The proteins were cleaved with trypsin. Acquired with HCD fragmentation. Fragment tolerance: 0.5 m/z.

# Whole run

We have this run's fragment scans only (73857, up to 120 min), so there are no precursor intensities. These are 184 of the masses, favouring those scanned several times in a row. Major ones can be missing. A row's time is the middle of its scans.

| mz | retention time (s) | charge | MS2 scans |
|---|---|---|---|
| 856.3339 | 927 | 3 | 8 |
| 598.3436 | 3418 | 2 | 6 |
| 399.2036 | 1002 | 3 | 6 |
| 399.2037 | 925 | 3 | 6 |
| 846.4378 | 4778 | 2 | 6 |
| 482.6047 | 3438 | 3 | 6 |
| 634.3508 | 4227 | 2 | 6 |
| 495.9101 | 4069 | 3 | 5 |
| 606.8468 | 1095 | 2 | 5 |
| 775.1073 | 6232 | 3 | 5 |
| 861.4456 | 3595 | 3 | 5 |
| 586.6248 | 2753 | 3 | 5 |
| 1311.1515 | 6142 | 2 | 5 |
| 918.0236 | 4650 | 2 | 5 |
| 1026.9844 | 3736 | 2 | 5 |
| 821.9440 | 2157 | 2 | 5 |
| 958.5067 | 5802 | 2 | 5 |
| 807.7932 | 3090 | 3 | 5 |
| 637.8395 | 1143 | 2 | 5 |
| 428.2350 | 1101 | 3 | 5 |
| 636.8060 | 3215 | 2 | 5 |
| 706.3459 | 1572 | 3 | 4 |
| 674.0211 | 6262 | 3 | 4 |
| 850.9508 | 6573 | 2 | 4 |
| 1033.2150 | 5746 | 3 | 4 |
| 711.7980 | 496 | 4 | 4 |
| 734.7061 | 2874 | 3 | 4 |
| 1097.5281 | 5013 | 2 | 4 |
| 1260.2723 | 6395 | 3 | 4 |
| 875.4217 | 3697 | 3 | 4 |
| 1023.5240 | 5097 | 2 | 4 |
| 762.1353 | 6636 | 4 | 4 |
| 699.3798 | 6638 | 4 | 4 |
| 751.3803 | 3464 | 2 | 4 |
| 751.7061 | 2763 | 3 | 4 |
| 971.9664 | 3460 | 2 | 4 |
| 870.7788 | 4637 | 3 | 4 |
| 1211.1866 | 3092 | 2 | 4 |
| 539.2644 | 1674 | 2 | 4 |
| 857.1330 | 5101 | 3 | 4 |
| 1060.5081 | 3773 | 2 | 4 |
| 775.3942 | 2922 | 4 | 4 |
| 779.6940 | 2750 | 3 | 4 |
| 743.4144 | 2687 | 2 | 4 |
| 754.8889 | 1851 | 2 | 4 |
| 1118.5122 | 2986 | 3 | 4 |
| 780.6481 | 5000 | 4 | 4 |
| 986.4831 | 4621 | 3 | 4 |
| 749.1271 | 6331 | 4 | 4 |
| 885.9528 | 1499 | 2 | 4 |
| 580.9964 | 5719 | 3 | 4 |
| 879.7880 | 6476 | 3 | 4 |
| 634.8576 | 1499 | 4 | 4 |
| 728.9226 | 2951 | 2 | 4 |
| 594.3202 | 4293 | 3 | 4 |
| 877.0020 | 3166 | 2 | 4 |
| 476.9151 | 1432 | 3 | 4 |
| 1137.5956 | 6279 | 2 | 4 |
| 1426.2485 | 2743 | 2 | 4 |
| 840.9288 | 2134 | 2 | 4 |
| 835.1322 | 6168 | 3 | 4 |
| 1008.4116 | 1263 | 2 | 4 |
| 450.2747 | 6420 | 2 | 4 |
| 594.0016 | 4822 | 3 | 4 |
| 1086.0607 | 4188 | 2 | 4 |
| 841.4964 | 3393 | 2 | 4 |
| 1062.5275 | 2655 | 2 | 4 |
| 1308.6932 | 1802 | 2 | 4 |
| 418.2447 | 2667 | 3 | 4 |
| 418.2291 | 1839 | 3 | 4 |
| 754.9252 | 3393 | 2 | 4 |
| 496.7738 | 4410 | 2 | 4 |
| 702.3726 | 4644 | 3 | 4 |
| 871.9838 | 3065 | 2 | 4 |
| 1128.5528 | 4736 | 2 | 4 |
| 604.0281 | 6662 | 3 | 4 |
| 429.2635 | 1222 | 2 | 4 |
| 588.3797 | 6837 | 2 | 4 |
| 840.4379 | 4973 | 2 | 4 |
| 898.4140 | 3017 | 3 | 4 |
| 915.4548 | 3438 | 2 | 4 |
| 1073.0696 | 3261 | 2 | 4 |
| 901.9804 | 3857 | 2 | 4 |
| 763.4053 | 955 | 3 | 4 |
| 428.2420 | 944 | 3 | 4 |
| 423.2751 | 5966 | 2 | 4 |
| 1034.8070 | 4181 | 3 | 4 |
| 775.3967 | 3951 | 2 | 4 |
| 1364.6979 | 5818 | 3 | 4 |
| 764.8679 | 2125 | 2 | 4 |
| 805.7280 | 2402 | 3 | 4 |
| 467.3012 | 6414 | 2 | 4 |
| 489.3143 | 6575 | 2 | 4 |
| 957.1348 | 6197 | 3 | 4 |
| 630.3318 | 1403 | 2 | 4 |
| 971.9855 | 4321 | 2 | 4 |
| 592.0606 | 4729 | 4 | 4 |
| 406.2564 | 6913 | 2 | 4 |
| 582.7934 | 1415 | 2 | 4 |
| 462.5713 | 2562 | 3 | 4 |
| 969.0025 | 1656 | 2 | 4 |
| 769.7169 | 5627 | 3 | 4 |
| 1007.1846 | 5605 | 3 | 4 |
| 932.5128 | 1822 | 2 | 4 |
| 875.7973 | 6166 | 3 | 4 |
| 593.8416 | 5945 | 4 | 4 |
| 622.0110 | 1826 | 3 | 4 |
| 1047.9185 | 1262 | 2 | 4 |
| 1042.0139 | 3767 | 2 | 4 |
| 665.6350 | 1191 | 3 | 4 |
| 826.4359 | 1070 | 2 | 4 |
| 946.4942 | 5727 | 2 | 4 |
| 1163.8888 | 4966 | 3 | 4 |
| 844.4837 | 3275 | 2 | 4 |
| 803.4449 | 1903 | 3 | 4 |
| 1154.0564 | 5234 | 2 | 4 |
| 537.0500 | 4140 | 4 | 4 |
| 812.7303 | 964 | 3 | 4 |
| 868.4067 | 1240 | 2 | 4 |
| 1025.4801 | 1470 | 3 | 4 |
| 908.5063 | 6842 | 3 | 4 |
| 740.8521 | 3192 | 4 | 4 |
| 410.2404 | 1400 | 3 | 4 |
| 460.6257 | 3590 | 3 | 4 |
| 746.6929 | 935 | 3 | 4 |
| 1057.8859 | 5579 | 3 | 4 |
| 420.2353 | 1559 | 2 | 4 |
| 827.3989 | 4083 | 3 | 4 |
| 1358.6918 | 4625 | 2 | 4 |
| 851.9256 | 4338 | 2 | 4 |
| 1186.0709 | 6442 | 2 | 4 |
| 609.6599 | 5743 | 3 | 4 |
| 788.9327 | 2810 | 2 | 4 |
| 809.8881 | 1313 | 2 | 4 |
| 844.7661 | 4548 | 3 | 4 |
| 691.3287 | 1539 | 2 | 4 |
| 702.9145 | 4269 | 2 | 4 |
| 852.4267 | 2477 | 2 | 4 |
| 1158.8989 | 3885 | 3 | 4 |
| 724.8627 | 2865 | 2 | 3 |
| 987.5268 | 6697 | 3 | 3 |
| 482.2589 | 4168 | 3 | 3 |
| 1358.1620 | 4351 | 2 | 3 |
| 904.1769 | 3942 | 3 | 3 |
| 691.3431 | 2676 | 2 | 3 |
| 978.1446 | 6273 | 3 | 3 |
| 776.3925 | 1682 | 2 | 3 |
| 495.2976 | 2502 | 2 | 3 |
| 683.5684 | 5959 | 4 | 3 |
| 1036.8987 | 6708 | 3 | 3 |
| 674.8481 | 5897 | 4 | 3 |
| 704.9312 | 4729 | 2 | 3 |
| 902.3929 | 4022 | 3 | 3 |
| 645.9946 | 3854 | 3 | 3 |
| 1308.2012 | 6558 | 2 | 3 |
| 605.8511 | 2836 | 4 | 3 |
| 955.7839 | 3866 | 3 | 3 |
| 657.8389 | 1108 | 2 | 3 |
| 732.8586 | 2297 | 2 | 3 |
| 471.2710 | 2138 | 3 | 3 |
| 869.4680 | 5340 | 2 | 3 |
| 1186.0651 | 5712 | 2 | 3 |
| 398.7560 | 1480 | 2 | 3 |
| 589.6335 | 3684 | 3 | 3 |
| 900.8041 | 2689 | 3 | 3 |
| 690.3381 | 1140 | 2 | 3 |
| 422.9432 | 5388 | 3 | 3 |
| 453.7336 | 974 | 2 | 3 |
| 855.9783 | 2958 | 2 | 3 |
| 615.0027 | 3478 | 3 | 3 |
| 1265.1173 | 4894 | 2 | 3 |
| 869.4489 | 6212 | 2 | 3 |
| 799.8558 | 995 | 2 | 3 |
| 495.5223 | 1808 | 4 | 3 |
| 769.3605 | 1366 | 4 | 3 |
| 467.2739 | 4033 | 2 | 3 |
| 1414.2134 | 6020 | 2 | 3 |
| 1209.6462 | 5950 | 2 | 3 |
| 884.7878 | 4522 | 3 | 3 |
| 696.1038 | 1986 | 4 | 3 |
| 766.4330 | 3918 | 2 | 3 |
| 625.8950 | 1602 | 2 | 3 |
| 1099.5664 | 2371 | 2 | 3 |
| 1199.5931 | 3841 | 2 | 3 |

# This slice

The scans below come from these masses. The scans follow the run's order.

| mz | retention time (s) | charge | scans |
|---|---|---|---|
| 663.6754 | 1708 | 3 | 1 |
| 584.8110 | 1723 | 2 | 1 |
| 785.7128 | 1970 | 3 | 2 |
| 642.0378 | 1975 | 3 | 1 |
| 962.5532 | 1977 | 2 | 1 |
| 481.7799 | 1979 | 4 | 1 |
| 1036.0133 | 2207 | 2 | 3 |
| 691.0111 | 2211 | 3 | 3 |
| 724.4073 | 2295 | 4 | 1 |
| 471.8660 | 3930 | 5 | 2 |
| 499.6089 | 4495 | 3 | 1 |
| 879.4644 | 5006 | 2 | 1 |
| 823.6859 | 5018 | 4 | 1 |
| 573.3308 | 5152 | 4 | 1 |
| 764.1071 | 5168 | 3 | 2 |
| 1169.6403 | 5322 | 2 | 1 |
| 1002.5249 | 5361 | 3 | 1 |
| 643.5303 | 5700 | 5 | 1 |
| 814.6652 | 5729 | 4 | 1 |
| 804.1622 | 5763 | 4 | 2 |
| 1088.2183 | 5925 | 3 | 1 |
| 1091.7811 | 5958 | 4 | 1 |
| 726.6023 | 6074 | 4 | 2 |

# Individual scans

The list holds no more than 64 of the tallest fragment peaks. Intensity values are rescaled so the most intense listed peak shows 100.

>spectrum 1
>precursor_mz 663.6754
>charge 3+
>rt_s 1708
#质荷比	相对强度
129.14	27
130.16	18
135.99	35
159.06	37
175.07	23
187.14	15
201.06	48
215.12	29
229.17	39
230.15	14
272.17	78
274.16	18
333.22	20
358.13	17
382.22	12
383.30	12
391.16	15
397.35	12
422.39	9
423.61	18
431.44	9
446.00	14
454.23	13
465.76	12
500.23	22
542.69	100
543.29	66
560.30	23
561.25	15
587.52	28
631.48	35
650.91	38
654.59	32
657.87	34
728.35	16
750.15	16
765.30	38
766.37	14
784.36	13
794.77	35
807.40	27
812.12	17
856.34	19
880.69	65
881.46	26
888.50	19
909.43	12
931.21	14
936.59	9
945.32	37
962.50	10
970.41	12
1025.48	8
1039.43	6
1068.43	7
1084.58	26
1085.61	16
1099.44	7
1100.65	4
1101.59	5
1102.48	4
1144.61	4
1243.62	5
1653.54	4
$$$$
Annotation: no ion series assigned
Candidate peptides: no peptide assigned

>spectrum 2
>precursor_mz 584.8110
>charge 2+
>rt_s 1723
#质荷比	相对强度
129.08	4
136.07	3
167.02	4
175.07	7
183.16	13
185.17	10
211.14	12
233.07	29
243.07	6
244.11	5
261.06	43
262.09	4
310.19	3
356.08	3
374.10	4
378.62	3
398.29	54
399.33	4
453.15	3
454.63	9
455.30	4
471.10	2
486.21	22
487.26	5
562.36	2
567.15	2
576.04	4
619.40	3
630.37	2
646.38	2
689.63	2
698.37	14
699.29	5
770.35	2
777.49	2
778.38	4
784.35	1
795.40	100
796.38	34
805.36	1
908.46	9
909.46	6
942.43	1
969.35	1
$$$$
Annotation:
| m/z | ion |
|---|---|
| 175.07 | y1 |
| 486.21 | y4 |
| 698.37 | y6 |
| 795.40 | y7 |
| 398.29 | y7++ |
| 908.46 | y8 |
| 454.63 | y8++ |
| 261.06 | b2 |
| 374.10 | b3 |
| 471.10 | b4 |
| 770.35 | b7 |
| 778.38 | y7-NH3 |
| 243.07 | b2-H2O |
| 356.08 | b3-H2O |
| 453.15 | b4-H2O |
| 233.07 | a2 |
| 487.26 | y4 iso1 |
| 699.29 | y6 iso1 |
| 796.38 | y7 iso1 |
| 909.46 | y8 iso1 |
Candidate peptides:
  EMLPLVSSHR - confident, 99%

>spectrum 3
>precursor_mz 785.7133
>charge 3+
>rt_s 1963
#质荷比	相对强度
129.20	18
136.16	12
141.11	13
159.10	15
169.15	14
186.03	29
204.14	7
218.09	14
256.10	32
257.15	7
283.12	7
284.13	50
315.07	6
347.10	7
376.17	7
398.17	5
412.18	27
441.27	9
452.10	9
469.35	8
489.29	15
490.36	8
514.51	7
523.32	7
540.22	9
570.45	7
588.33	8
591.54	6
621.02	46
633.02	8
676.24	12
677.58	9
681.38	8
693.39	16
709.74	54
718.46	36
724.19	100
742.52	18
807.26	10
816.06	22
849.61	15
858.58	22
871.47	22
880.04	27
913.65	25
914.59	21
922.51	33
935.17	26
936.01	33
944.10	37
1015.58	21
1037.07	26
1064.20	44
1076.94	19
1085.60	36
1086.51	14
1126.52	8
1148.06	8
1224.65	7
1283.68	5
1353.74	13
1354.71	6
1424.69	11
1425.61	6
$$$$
Annotation:
| m/z | ion |
|---|---|
| 204.14 | y2 |
| 588.33 | y5 |
| 523.32 | y9++ |
| 1283.68 | y11 |
| 742.52 | y13++ |
| 816.06 | y14++ |
| 880.04 | y15++ |
| 944.10 | y16++ |
| 1037.07 | y17++ |
| 1085.60 | y18++ |
| 724.19 | y18+++ |
| 186.03 | b2 |
| 283.12 | b3 |
| 469.35 | b4 |
| 1424.69 | b12 |
| 129.20 | y1-H2O |
| 315.07 | y3-H2O |
| 570.45 | y5-H2O |
| 935.17 | y16-H2O++ |
| 169.15 | b2-NH3 |
| 452.10 | b4-NH3 |
| 441.27 | a4 |
| 159.10 | Imm-W |
| 1425.61 | b12 iso1 |
Candidate peptides:
  ANPWQQFAETHNK(+43.01)GDRVEGK - leaning, 75%
  something else - doubtful, 25%

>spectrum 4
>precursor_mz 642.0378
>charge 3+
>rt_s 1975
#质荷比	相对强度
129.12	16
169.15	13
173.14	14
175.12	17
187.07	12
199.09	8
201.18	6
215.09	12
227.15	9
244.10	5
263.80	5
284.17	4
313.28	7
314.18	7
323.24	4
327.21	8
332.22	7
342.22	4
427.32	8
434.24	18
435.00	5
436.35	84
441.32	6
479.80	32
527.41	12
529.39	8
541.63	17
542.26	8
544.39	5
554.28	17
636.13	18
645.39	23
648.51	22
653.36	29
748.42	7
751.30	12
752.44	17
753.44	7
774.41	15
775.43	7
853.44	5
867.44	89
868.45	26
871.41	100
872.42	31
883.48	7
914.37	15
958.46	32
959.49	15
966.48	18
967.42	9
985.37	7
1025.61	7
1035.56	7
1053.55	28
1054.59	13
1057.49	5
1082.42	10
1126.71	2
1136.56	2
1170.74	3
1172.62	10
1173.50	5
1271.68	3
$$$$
Annotation:
| m/z | ion |
|---|---|
| 175.12 | y1 |
| 544.39 | y4 |
| 645.39 | y5 |
| 323.24 | y5++ |
| 774.41 | y6 |
| 871.41 | y7 |
| 436.35 | y7++ |
| 958.46 | y8 |
| 479.80 | y8++ |
| 1057.49 | y9 |
| 529.39 | y9++ |
| 1172.62 | y10 |
| 1271.68 | y11 |
| 342.22 | b3 |
| 441.32 | b4 |
| 554.28 | b5 |
| 653.36 | b6 |
| 327.21 | b6++ |
| 752.44 | b7 |
| 867.44 | b8 |
| 434.24 | b8++ |
| 966.48 | b9 |
| 1053.55 | b10 |
| 527.41 | b10++ |
| 853.44 | y7-H2O |
| 1035.56 | b10-H2O |
| 314.18 | a3 |
| 753.44 | b7 iso1 |
| 775.43 | y6 iso1 |
| 868.45 | b8 iso1 |
| 872.42 | y7 iso1 |
| 959.49 | y8 iso1 |
| 967.42 | b9 iso1 |
| 1054.59 | b10 iso1 |
| 1173.50 | y10 iso1 |
Candidate peptides:
  ANRVLVVDVSPETQLKR - confident, 99%

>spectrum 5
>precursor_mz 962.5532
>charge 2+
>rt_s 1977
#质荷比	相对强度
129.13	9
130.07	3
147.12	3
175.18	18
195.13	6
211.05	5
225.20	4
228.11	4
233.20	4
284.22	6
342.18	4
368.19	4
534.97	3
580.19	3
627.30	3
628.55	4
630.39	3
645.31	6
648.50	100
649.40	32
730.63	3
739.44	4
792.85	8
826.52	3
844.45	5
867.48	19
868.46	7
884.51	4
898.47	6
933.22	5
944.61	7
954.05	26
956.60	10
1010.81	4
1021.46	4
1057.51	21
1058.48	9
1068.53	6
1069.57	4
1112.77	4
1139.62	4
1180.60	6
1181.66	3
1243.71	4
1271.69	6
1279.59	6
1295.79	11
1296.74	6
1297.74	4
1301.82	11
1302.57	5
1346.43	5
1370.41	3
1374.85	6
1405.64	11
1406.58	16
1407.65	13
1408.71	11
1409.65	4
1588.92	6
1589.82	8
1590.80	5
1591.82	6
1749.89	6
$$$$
Same neutral mass as scan 4, at another charge and at about the same time. Shared peaks include scan 4's b3, b8, y1, y5, y9 and y11.
Annotation:
| m/z | ion |
|---|---|
| 175.18 | y1 |
| 645.31 | y5 |
| 1057.51 | y9 |
| 1271.69 | y11 |
| 342.18 | b3 |
| 867.48 | b8 |
| 1279.59 | b12 |
| 1749.89 | b16 |
| 868.46 | b8 iso1 |
| 1058.48 | y9 iso1 |
Candidate peptides:
  ANRVLVVDVSPETQLKR - fairly confident, 90%

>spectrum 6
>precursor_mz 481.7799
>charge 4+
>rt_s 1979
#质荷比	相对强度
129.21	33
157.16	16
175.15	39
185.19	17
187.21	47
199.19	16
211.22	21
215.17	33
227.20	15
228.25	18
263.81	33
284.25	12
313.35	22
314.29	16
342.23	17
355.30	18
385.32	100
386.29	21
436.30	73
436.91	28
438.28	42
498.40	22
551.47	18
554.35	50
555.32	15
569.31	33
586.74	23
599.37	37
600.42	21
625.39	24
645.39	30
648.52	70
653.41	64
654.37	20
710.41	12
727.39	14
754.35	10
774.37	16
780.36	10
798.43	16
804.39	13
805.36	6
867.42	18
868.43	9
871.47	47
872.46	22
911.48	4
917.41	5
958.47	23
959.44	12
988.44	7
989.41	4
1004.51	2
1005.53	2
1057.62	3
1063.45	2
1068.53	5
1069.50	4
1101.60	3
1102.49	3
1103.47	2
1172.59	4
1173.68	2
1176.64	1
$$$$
The same neutral mass as scan 4, in a different charge state and at about the same time. Shared peaks include that scan's y1, y5, y6, y7, y7++, y8, y9 and y10.
Annotation:
| m/z | ion |
|---|---|
| 175.15 | y1 |
| 645.39 | y5 |
| 774.37 | y6 |
| 871.47 | y7 |
| 436.30 | y7++ |
| 958.47 | y8 |
| 1057.62 | y9 |
| 1172.59 | y10 |
| 586.74 | y10++ |
| 342.23 | b3 |
| 554.35 | b5 |
| 653.41 | b6 |
| 867.42 | b8 |
| 157.16 | y1-H2O |
| 625.39 | a6 |
| 555.32 | b5 iso1 |
| 654.37 | b6 iso1 |
| 868.43 | b8 iso1 |
| 872.46 | y7 iso1 |
| 959.44 | y8 iso1 |
| 1173.68 | y10 iso1 |
Candidate peptides:
  ANRVLVVDVSPETQLKR - confident, 99%

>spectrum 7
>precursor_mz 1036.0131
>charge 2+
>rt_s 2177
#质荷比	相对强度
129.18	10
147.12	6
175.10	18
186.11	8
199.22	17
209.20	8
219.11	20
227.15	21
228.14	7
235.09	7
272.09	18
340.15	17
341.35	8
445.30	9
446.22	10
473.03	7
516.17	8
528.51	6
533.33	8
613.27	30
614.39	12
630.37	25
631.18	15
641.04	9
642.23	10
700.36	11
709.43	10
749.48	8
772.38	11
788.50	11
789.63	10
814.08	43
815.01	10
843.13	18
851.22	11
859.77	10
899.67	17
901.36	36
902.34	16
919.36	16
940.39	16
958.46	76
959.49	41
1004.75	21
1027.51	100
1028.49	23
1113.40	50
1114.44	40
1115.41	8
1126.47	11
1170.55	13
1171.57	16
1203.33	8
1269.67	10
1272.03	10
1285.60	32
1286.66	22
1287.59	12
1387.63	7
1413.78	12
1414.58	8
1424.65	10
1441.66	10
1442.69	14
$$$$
Annotation:
| m/z | ion |
|---|---|
| 533.33 | y5 |
| 630.37 | y6 |
| 958.46 | y9 |
| 1170.55 | y11 |
| 272.09 | b2 |
| 772.38 | b7 |
| 901.36 | b8 |
| 1113.40 | b10 |
| 1441.66 | b13 |
| 516.17 | y5-NH3 |
| 613.27 | y6-NH3 |
| 528.51 | y10-H2O++ |
| 1424.65 | b13-NH3 |
| 129.18 | a1 |
| 614.39 | y6-NH3 iso1 |
| 902.34 | b8 iso1 |
| 959.49 | y9 iso1 |
| 1114.44 | b10 iso1 |
Candidate peptides:
  RDVNTVSEPDSQIPPGFRG - fairly confident, 90%

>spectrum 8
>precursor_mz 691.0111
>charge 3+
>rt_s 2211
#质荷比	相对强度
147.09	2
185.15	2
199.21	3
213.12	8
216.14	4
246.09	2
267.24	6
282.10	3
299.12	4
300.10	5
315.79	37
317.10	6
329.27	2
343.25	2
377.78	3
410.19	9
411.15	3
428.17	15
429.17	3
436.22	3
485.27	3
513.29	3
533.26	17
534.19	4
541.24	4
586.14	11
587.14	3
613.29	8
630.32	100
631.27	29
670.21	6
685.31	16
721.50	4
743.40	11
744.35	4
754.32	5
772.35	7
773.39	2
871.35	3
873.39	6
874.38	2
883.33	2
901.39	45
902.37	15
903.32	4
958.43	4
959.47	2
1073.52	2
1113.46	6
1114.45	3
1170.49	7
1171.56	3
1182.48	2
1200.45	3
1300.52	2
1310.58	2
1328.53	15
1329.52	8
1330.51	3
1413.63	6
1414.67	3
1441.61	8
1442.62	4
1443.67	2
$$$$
Same neutral mass as scan 7, in a different charge state. Recurring here: that scan's b7, b8, b10, b13, y5, y6, y9 and y11.
Annotation:
| m/z | ion |
|---|---|
| 436.22 | y4 |
| 533.26 | y5 |
| 267.24 | y5++ |
| 630.32 | y6 |
| 315.79 | y6++ |
| 743.40 | y7 |
| 871.35 | y8 |
| 958.43 | y9 |
| 1073.52 | y10 |
| 1170.49 | y11 |
| 485.27 | b4 |
| 685.31 | b6 |
| 772.35 | b7 |
| 901.39 | b8 |
| 1113.46 | b10 |
| 1200.45 | b11 |
| 1328.53 | b12 |
| 1441.61 | b13 |
| 721.50 | b13++ |
| 613.29 | y6-NH3 |
| 754.32 | b7-H2O |
| 883.33 | b8-H2O |
| 1182.48 | b11-H2O |
| 1310.58 | b12-H2O |
| 873.39 | a8 |
| 586.14 | b5 or y11++ |
| 534.19 | y5 iso1 |
| 631.27 | y6 iso1 |
| 773.39 | b7 iso1 |
| 902.37 | b8 iso1 |
| 959.47 | y9 iso1 |
| 1114.45 | b10 iso1 |
| 1171.56 | y11 iso1 |
| 1329.52 | b12 iso1 |
| 1442.62 | b13 iso1 |
Candidate peptides:
  RDVNTVSEPDSQIPPGFRG - confident, 99%

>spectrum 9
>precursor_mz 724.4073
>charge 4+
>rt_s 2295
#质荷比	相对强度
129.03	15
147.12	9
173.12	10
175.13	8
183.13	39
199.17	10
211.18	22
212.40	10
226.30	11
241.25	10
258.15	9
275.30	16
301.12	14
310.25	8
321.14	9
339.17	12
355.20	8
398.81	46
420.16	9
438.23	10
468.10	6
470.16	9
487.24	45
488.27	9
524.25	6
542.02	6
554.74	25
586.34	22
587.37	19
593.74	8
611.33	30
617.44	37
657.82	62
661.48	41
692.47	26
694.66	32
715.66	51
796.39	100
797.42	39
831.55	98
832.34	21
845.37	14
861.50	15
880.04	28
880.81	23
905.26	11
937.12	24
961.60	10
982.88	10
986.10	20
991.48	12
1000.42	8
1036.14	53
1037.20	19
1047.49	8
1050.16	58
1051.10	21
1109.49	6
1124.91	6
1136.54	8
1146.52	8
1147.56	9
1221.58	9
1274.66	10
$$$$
Annotation:
| m/z | ion |
|---|---|
| 175.13 | y1 |
| 487.24 | y4 |
| 586.34 | y5 |
| 796.39 | y7 |
| 398.81 | y7++ |
| 1136.54 | y11 |
| 617.44 | y12++ |
| 982.88 | y18++ |
| 1124.91 | y21++ |
| 258.15 | b2 |
| 355.20 | b3 |
| 275.30 | b5++ |
| 657.82 | b12++ |
| 831.55 | b15++ |
| 554.74 | b15+++ |
| 1000.42 | b19++ |
| 1050.16 | b20++ |
| 470.16 | y4-NH3 |
| 991.48 | b19-H2O++ |
| 880.04 | b16++ or y25+++ |
| 488.27 | y4 iso1 |
| 797.42 | y7 iso1 |
Candidate peptides:
  TRPPPPPSTLLRPHNPPGSVPIVPQSR - confident, 99%

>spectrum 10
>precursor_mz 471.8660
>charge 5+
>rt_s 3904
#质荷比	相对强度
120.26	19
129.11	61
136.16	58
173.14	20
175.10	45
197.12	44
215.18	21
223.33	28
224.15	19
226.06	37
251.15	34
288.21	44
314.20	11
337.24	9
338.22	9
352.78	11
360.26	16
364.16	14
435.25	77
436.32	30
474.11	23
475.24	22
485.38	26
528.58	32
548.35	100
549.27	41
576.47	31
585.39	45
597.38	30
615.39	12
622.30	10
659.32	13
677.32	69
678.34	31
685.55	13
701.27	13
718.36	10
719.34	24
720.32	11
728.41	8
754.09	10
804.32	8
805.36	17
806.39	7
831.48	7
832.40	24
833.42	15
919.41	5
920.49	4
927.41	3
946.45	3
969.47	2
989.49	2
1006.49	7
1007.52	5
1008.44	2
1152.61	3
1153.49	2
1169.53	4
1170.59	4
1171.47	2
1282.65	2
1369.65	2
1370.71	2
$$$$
Annotation:
| m/z | ion |
|---|---|
| 175.10 | y1 |
| 288.21 | y2 |
| 435.25 | y3 |
| 548.35 | y4 |
| 677.32 | y5 |
| 805.36 | y6 |
| 919.41 | y7 |
| 1006.49 | y8 |
| 1169.53 | y9 |
| 585.39 | y9++ |
| 1282.65 | y10 |
| 1369.65 | y11 |
| 685.55 | y11++ |
| 754.09 | y12++ |
| 622.30 | y15+++ |
| 659.32 | y5-H2O |
| 989.49 | y8-NH3 |
| 1152.61 | y9-NH3 |
| 576.47 | y9-H2O++ |
| 337.24 | b3-H2O |
| 718.36 | b6-H2O |
| 832.40 | b7-NH3 |
| 969.47 | b8-NH3 |
| 719.34 | b6-NH3 or b12++ |
| 120.26 | Imm-F |
| 136.16 | Imm-Y |
| 436.32 | y3 iso1 |
| 549.27 | y4 iso1 |
| 678.34 | y5 iso1 |
| 806.39 | y6 iso1 |
| 833.42 | b7-NH3 iso1 |
| 1007.52 | y8 iso1 |
| 1153.49 | y9-NH3 iso1 |
Candidate peptides:
  QLLHLMIHSLYSNKEIFLR - confident, 99%

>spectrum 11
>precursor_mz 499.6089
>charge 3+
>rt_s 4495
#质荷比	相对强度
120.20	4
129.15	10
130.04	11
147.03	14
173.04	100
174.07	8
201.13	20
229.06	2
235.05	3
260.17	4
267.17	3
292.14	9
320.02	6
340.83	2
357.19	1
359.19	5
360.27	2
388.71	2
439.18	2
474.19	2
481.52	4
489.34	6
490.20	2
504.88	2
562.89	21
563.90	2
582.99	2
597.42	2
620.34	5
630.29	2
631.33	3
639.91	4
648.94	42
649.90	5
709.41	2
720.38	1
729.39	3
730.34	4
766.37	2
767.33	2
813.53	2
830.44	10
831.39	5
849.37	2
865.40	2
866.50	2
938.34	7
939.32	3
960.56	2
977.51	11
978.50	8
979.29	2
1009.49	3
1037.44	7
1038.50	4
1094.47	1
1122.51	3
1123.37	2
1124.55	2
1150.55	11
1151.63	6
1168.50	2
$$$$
Annotation:
| m/z | ion |
|---|---|
| 147.03 | y1 |
| 260.17 | y2 |
| 359.19 | y3 |
| 474.19 | y4 |
| 630.29 | y5 |
| 729.39 | y6 |
| 830.44 | y7 |
| 977.51 | y8 |
| 489.34 | y8++ |
| 1124.55 | y9 |
| 562.89 | y9++ |
| 620.34 | y10++ |
| 648.94 | y11++ |
| 201.13 | b2 |
| 130.04 | y1-NH3 |
| 639.91 | y11-H2O++ |
| 173.04 | a2 |
| 831.39 | y7 iso1 |
| 978.50 | y8 iso1 |
Candidate peptides:
  SLGN(+0.98)FFTVRDVLK - fairly confident, 90%

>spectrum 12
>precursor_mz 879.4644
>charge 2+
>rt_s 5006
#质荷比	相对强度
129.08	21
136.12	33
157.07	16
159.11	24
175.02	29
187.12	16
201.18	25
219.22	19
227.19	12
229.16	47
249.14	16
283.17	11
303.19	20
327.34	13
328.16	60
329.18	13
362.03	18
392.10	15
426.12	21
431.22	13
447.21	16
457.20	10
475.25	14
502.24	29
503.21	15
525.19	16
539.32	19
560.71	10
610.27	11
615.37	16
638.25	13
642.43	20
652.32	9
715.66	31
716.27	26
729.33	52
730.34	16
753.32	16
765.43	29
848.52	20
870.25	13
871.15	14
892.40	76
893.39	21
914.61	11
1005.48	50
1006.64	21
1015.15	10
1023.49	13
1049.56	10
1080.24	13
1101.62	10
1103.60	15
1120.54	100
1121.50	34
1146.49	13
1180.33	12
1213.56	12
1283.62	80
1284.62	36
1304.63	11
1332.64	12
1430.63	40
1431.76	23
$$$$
Annotation:
| m/z | ion |
|---|---|
| 175.02 | y1 |
| 303.19 | y2 |
| 431.22 | y3 |
| 502.24 | y4 |
| 615.37 | y5 |
| 729.33 | y6 |
| 892.40 | y7 |
| 1005.48 | y8 |
| 1120.54 | y9 |
| 560.71 | y9++ |
| 1283.62 | y10 |
| 642.43 | y10++ |
| 1430.63 | y11 |
| 715.66 | y11++ |
| 765.43 | y12++ |
| 229.16 | b2 |
| 328.16 | b3 |
| 475.25 | b4 |
| 638.25 | b5 |
| 753.32 | b6 |
| 157.07 | y1-H2O |
| 457.20 | b4-H2O |
| 201.18 | a2 |
| 447.21 | a4 |
| 610.27 | a5 |
| 870.25 | precursor-H2O++ |
| 136.12 | Imm-Y |
| 730.34 | y6 iso1 |
| 893.39 | y7 iso1 |
| 1006.64 | y8 iso1 |
| 1121.50 | y9 iso1 |
| 1284.62 | y10 iso1 |
| 1431.76 | y11 iso1 |
Candidate peptides:
  LDVFYDLYNLAQKR - confident, 99%

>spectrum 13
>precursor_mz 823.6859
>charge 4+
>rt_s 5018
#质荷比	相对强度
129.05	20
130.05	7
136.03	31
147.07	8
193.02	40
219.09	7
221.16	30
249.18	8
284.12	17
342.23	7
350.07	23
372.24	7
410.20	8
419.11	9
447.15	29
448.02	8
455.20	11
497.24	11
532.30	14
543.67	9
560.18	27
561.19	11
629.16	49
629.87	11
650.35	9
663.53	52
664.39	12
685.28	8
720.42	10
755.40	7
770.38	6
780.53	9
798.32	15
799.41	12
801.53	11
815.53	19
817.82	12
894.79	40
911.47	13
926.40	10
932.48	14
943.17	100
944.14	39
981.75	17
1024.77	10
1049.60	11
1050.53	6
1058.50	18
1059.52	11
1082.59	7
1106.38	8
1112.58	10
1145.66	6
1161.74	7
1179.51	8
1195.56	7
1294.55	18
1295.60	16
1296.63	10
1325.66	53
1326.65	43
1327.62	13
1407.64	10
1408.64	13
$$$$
Annotation:
| m/z | ion |
|---|---|
| 147.07 | y1 |
| 815.53 | y7 |
| 1058.50 | y9 |
| 1325.66 | y12 |
| 663.53 | y12++ |
| 801.53 | y14++ |
| 943.17 | y17++ |
| 629.16 | y17+++ |
| 1106.38 | y21++ |
| 780.53 | y22+++ |
| 932.48 | y26+++ |
| 981.75 | y27+++ |
| 1024.77 | y28+++ |
| 221.16 | b2 |
| 350.07 | b3 |
| 497.24 | b4 |
| 249.18 | b4++ |
| 1195.56 | b11 |
| 1294.55 | b12 |
| 1407.64 | b13 |
| 129.05 | y1-H2O |
| 798.32 | y7-NH3 |
| 193.02 | a2 |
| 894.79 | y16++ or y25+++ |
| 136.03 | Imm-Y |
| 1059.52 | y9 iso1 |
| 1295.60 | b12 iso1 |
| 1326.65 | y12 iso1 |
Candidate peptides:
  GYEFIN(+0.98)DIKGGVIPGEYIPAVDKGIQEQLK - leaning, 80%
  GYEFINDIKGGVIPGEYIPAVDKGIQEQ(+0.98)LK - doubtful, 10%

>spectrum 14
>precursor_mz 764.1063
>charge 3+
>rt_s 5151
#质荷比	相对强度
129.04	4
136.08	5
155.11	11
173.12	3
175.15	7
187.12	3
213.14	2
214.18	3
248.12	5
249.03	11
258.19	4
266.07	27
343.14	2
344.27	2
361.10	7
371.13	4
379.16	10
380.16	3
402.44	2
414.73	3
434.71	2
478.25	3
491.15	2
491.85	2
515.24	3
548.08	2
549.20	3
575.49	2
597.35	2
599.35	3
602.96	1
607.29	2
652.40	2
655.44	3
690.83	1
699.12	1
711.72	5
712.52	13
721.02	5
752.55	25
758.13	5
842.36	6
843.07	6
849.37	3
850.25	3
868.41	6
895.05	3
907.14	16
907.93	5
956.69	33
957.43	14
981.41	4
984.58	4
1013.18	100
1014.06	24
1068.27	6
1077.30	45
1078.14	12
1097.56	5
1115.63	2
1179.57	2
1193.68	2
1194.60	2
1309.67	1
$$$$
Annotation:
| m/z | ion |
|---|---|
| 175.15 | y1 |
| 515.24 | y4 |
| 258.19 | y4++ |
| 414.73 | y7++ |
| 984.58 | y9 |
| 1097.56 | y10 |
| 549.20 | y10++ |
| 1309.67 | y12 |
| 655.44 | y12++ |
| 842.36 | y15++ |
| 907.14 | y16++ |
| 956.69 | y17++ |
| 1013.18 | y18++ |
| 1077.30 | y19++ |
| 266.07 | b2 |
| 379.16 | b3 |
| 478.25 | b4 |
| 607.29 | b5 |
| 868.41 | b7 |
| 981.41 | b8 |
| 1193.68 | b10 |
| 597.35 | b10++ |
| 248.12 | b2-H2O |
| 249.03 | b2-NH3 |
| 380.16 | b3 iso1 |
Candidate peptides:
  HQIVENFLLVLGVSPEIARR - confident, 99%

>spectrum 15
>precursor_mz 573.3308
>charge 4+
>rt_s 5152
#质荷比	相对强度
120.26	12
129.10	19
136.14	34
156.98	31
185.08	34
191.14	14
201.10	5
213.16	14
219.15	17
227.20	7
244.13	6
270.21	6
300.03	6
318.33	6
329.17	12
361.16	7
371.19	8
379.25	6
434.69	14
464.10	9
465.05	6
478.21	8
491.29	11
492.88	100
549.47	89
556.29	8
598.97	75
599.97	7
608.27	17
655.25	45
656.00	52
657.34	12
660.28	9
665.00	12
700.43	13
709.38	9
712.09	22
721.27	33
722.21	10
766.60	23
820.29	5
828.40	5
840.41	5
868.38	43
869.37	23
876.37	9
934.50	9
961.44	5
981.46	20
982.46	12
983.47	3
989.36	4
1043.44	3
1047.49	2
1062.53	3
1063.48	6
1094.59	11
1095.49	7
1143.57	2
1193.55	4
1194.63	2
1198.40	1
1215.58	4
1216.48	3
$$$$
Same neutral mass as scan 14, at another charge and at about the same time. Recurring here: scan 14's b3, b4, b7, b8, b10, y10++ and y12++.
Annotation:
| m/z | ion |
|---|---|
| 371.19 | y6++ |
| 828.40 | y7 |
| 464.10 | y8++ |
| 492.88 | y9++ |
| 549.47 | y10++ |
| 598.97 | y11++ |
| 655.25 | y12++ |
| 712.09 | y13++ |
| 379.25 | b3 |
| 478.21 | b4 |
| 721.27 | b6 |
| 868.38 | b7 |
| 434.69 | b7++ |
| 981.46 | b8 |
| 491.29 | b8++ |
| 1094.59 | b9 |
| 1193.55 | b10 |
| 156.98 | y1-H2O |
| 766.60 | b14-H2O++ |
| 840.41 | a7 |
| 120.26 | Imm-F |
| 722.21 | b6 iso1 |
| 869.37 | b7 iso1 |
| 982.46 | b8 iso1 |
| 1095.49 | b9 iso1 |
| 1194.63 | b10 iso1 |
Candidate peptides:
  HQIVENFLLVLGVSPEIARR - confident, 99%

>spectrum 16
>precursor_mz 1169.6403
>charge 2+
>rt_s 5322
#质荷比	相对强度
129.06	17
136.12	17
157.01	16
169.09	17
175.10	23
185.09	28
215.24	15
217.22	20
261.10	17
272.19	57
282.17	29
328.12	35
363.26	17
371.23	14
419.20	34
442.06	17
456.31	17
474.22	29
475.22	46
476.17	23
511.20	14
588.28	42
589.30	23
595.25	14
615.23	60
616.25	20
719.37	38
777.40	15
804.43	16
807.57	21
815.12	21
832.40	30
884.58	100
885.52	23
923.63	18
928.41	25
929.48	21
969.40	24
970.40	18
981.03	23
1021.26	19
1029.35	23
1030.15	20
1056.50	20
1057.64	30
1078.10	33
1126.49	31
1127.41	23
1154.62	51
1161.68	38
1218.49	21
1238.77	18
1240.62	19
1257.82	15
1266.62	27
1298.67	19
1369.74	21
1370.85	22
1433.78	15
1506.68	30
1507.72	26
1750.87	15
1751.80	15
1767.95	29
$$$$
Annotation:
| m/z | ion |
|---|---|
| 175.10 | y1 |
| 1369.74 | y11 |
| 1506.68 | y12 |
| 1750.87 | y14 |
| 1057.64 | y17++ |
| 475.22 | b4 |
| 588.28 | b5 |
| 719.37 | b6 |
| 832.40 | b7 |
| 969.40 | b8 |
| 1056.50 | b9 |
| 157.01 | y1-H2O |
| 923.63 | y15-H2O++ |
| 804.43 | a7 |
| 136.12 | Imm-Y |
| 970.40 | b8 iso1 |
| 1370.85 | y11 iso1 |
| 1507.72 | y12 iso1 |
| 1751.80 | y14 iso1 |
Candidate peptides:
  (-17.03)-QLLHLMIHSLYSNKEIFLR - fairly confident, 90%

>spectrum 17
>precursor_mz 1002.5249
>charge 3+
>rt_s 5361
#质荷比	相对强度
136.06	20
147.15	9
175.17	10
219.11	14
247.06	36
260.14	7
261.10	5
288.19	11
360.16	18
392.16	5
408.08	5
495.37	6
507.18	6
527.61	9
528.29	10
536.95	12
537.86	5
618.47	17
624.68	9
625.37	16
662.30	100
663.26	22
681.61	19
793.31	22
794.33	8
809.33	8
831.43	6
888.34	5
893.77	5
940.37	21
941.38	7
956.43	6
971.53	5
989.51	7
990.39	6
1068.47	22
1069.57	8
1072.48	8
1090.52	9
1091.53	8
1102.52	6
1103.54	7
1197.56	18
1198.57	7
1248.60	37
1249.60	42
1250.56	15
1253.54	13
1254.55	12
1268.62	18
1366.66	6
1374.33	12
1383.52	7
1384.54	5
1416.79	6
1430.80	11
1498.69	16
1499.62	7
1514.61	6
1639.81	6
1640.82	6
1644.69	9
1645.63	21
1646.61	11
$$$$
Annotation:
| m/z | ion |
|---|---|
| 147.15 | y1 |
| 260.14 | y2 |
| 1248.60 | y10 |
| 681.61 | y11++ |
| 1639.81 | y13 |
| 360.16 | b6++ |
| 831.43 | b7 |
| 888.34 | b8 |
| 989.51 | b9 |
| 495.37 | b9++ |
| 1090.52 | b10 |
| 1253.54 | b11 |
| 1366.66 | b12 |
| 1644.69 | b14 |
| 971.53 | b9-H2O |
| 1072.48 | b10-H2O |
| 536.95 | b10-H2O++ |
| 618.47 | b11-H2O++ |
| 136.06 | Imm-Y |
| 1254.55 | b11 iso1 |
| 1640.82 | y13 iso1 |
Candidate peptides:
  RFQAQSLGTTYIYDIPEMFRQSLIK - fairly confident, 90%

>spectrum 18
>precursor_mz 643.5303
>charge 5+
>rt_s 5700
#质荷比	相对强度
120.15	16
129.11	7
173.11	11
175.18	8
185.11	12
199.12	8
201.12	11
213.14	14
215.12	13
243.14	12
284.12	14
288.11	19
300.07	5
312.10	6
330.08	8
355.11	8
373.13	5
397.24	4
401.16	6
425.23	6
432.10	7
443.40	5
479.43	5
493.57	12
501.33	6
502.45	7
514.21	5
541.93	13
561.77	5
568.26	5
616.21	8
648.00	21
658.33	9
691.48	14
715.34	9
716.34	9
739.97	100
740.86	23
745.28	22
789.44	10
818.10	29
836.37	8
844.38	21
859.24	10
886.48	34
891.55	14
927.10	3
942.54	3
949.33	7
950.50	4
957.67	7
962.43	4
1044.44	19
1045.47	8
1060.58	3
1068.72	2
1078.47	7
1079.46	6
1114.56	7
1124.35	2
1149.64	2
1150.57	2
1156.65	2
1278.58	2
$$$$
Annotation:
| m/z | ion |
|---|---|
| 175.18 | y1 |
| 541.93 | y8++ |
| 648.00 | y10++ |
| 691.48 | y11++ |
| 739.97 | y12++ |
| 789.44 | y13++ |
| 818.10 | y14++ |
| 891.55 | y15++ |
| 927.10 | y16++ |
| 962.43 | y17++ |
| 1068.72 | y19++ |
| 501.33 | b5 |
| 836.37 | b8 |
| 949.33 | b9 |
| 1078.47 | b10 |
| 401.16 | y3-NH3 |
| 1060.58 | b10-H2O |
| 129.11 | a2 |
| 120.15 | Imm-F |
| 950.50 | b9 iso1 |
| 1079.46 | b10 iso1 |
Candidate peptides:
  VGDKTTFSLEPDAAFGVPSPDLIQYFSRR - confident, 99%

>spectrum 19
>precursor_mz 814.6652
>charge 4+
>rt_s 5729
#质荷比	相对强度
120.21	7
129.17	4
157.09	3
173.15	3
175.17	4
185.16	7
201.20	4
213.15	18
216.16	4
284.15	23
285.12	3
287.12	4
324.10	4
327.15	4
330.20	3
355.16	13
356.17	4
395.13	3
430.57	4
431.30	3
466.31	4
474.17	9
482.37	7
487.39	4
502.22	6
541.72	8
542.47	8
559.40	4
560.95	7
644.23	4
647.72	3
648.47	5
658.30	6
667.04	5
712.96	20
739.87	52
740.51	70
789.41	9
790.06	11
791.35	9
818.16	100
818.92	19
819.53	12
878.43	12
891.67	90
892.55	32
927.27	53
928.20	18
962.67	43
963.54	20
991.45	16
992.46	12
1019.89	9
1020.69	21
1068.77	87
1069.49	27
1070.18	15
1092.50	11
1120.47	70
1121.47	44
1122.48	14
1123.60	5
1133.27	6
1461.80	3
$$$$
Annotation:
| m/z | ion |
|---|---|
| 175.17 | y1 |
| 541.72 | y8++ |
| 647.72 | y10++ |
| 739.87 | y12++ |
| 789.41 | y13++ |
| 818.16 | y14++ |
| 891.67 | y15++ |
| 927.27 | y16++ |
| 962.67 | y17++ |
| 1019.89 | y18++ |
| 1068.77 | y19++ |
| 712.96 | y19+++ |
| 1133.27 | y20++ |
| 644.23 | b6 |
| 791.35 | b7 |
| 878.43 | b8 |
| 991.45 | b9 |
| 1120.47 | b10 |
| 560.95 | b10++ |
| 667.04 | b12++ |
| 1461.80 | y12-NH3 |
| 129.17 | a2 |
| 1092.50 | a10 |
| 120.21 | Imm-F |
| 992.46 | b9 iso1 |
| 1121.47 | b10 iso1 |
Candidate peptides:
  VGDK(+42.01)TTFSLEPDAAFGVPSPDLIQYFSRR - tentative, 45%
  (+42.01)-VGDKTTFSLEPDAAFGVPSPDLIQYFSRR - doubtful, 5%
  something else - tentative, 50%

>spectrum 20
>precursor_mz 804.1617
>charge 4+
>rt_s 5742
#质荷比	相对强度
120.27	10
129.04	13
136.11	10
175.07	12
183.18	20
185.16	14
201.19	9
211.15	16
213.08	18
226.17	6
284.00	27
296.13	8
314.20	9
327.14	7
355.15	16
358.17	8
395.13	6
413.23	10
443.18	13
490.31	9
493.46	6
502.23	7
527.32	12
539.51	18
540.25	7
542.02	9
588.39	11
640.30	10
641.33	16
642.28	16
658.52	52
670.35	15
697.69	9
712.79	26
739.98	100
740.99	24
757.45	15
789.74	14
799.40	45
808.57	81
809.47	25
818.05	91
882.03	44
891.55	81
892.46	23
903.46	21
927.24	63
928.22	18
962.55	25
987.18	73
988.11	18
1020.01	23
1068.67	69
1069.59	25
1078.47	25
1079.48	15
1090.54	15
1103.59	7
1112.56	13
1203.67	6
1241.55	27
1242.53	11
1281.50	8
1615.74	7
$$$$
Same neutral mass as scan 18, in a different charge state. The peaks in common include scan 18's y1, y8++, y12++, y14++, y15++, y16++, y17++ and y19++.
Annotation:
| m/z | ion |
|---|---|
| 175.07 | y1 |
| 542.02 | y8++ |
| 739.98 | y12++ |
| 818.05 | y14++ |
| 891.55 | y15++ |
| 927.24 | y16++ |
| 962.55 | y17++ |
| 1068.67 | y19++ |
| 712.79 | y19+++ |
| 1078.47 | b10 |
| 588.39 | b11++ |
| 314.20 | y2-NH3 |
| 129.04 | a2 |
| 1020.01 | y18++ or y27+++ |
| 120.27 | Imm-F |
| 136.11 | Imm-Y |
| 1079.48 | b10 iso1 |
Candidate peptides:
  VGDKTTFSLEPDAAFGVPSPDLIQYFSRR - fairly confident, 90%

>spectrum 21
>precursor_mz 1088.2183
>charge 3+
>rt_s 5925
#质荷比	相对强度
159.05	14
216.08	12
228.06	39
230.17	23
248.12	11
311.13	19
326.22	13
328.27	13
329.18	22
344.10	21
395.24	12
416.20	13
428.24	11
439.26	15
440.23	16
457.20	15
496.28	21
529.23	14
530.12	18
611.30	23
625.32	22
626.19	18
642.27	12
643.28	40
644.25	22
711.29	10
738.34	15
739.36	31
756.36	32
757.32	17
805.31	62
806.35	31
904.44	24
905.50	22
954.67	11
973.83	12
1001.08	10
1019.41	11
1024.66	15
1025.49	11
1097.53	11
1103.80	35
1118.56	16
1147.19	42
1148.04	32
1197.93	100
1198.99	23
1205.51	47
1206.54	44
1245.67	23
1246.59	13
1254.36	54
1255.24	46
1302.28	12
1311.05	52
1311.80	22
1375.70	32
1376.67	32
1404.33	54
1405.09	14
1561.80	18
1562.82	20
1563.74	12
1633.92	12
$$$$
Annotation:
| m/z | ion |
|---|---|
| 248.12 | y2 |
| 395.24 | y3 |
| 496.28 | y4 |
| 611.30 | y5 |
| 805.31 | y7 |
| 904.44 | y8 |
| 1118.56 | y10 |
| 1205.51 | y11 |
| 1375.70 | y12 |
| 1561.80 | y13 |
| 973.83 | y17++ |
| 1024.66 | y18++ |
| 1103.80 | y20++ |
| 1147.19 | y21++ |
| 1197.93 | y22++ |
| 1254.36 | y23++ |
| 1311.05 | y24++ |
| 228.06 | b2 |
| 329.18 | b3 |
| 457.20 | b4 |
| 643.28 | b5 |
| 756.36 | b6 |
| 529.23 | b9++ |
| 230.17 | y2-H2O |
| 311.13 | b3-H2O |
| 439.26 | b4-H2O |
| 440.23 | b4-NH3 |
| 625.32 | b5-H2O |
| 738.34 | b6-H2O |
| 739.36 | b6-NH3 |
| 1097.53 | b10-NH3 |
| 159.05 | Imm-W |
| 757.32 | b6 iso1 |
| 806.35 | y7 iso1 |
| 1206.54 | y11 iso1 |
| 1376.67 | y12 iso1 |
| 1562.82 | y13 iso1 |
Candidate peptides:
  INTQWLLTSGTTEANAWK(+42.01)STLVGHDTFTK - fairly confident, 90%

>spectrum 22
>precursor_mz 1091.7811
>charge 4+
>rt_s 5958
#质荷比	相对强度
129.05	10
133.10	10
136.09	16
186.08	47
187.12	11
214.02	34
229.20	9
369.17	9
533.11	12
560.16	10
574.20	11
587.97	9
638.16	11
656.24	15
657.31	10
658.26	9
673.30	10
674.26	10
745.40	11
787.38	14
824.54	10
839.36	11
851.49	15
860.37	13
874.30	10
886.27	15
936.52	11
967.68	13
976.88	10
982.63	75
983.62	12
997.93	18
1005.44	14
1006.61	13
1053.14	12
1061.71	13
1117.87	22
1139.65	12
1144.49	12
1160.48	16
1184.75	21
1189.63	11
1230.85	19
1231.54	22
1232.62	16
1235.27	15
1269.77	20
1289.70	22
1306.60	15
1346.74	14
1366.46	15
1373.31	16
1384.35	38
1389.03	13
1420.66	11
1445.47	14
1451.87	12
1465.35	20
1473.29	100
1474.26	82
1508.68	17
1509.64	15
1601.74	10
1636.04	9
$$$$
Annotation:
| m/z | ion |
|---|---|
| 674.26 | y5 |
| 745.40 | y6 |
| 1061.71 | y17++ |
| 1346.74 | y22++ |
| 1473.29 | y25++ |
| 982.63 | y25+++ |
| 1508.68 | y26++ |
| 1601.74 | y28++ |
| 1384.35 | y37+++ |
| 214.02 | b2 |
| 574.20 | b6 |
| 673.30 | b7 |
| 787.38 | b8 |
| 886.27 | b9 |
| 1235.27 | b24++ |
| 129.05 | y1-H2O |
| 1144.49 | b11-H2O |
| 186.08 | a2 |
| 656.24 | b7-NH3 or y5-H2O |
| 136.09 | Imm-Y |
Candidate peptides:
  NVSTGDVNVEM(+15.99)NAAPGVDLTQLLNNMRSQYEQLAEQNRK selected as M+1 - leaning, 75%
  NVSTGDVNVEM(+15.99)N(+0.98)AAPGVDLTQLLNNMRSQYEQLAEQNRK - doubtful, 10%
  something else - doubtful, 15%

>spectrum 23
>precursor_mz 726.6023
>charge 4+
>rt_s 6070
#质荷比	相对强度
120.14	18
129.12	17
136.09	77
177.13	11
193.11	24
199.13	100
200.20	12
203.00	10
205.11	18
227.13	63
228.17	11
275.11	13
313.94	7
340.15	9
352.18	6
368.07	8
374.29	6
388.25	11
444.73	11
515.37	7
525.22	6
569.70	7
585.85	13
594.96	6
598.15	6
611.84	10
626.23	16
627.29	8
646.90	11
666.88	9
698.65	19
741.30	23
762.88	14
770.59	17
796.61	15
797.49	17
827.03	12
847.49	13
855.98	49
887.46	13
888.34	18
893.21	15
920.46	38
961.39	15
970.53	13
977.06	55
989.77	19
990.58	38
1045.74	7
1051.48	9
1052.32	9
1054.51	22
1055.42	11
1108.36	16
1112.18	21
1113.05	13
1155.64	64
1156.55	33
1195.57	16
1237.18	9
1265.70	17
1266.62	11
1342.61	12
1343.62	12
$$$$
Annotation:
| m/z | ion |
|---|---|
| 275.11 | y3 |
| 388.25 | y4 |
| 525.22 | y5 |
| 626.23 | y6 |
| 313.94 | y6++ |
| 741.30 | y7 |
| 888.34 | y8 |
| 444.73 | y8++ |
| 1051.48 | y9 |
| 1108.36 | y10 |
| 1195.57 | y11 |
| 598.15 | y11++ |
| 1342.61 | y12 |
| 847.49 | y15++ |
| 961.39 | y17++ |
| 989.77 | y18++ |
| 1054.51 | y19++ |
| 1112.18 | y20++ |
| 1155.64 | y21++ |
| 1237.18 | y22++ |
| 1265.70 | y23++ |
| 893.21 | y24+++ |
| 227.13 | b2 |
| 374.29 | b3 |
| 199.13 | a2 |
| 120.14 | Imm-F |
| 136.09 | Imm-Y |
| 627.29 | y6 iso1 |
Candidate peptides:
  LLFGYSDEGDITHLFSGYFDTHIGAK - confident, 99%

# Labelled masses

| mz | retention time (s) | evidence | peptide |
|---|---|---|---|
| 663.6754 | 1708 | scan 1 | unassigned |
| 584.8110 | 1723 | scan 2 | EMLPLVSSHR |
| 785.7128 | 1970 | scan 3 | ANPWQQFAETHNK(+43.01)GDRVEGK (uncertain) |
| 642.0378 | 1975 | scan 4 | ANRVLVVDVSPETQLKR |
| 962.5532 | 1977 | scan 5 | ANRVLVVDVSPETQLKR |
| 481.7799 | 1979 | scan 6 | ANRVLVVDVSPETQLKR |
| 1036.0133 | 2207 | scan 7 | RDVNTVSEPDSQIPPGFRG |
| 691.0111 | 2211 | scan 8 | RDVNTVSEPDSQIPPGFRG |
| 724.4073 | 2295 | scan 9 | TRPPPPPSTLLRPHNPPGSVPIVPQSR |
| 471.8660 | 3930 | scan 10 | QLLHLMIHSLYSNKEIFLR |
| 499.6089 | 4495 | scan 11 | SLGN(+0.98)FFTVRDVLK |
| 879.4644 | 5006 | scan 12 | LDVFYDLYNLAQKR |
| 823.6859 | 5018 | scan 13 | GYEFIN(+0.98)DIKGGVIPGEYIPAVDKGIQEQLK (site uncertain) |
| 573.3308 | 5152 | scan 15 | HQIVENFLLVLGVSPEIARR |
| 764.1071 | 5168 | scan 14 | HQIVENFLLVLGVSPEIARR |
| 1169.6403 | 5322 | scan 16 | (-17.03)-QLLHLMIHSLYSNKEIFLR |
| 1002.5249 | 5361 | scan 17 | RFQAQSLGTTYIYDIPEMFRQSLIK |
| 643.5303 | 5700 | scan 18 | VGDKTTFSLEPDAAFGVPSPDLIQYFSRR |
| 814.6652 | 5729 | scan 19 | VGDK(+42.01)TTFSLEPDAAFGVPSPDLIQYFSRR (only a guess) |
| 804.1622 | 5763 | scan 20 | VGDKTTFSLEPDAAFGVPSPDLIQYFSRR |
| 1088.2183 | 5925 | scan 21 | INTQWLLTSGTTEANAWK(+42.01)STLVGHDTFTK |
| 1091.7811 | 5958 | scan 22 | NVSTGDVNVEM(+15.99)NAAPGVDLTQLLNNMRSQYEQLAEQNRK selected as M+1 (modification uncertain) |
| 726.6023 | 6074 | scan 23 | LLFGYSDEGDITHLFSGYFDTHIGAK |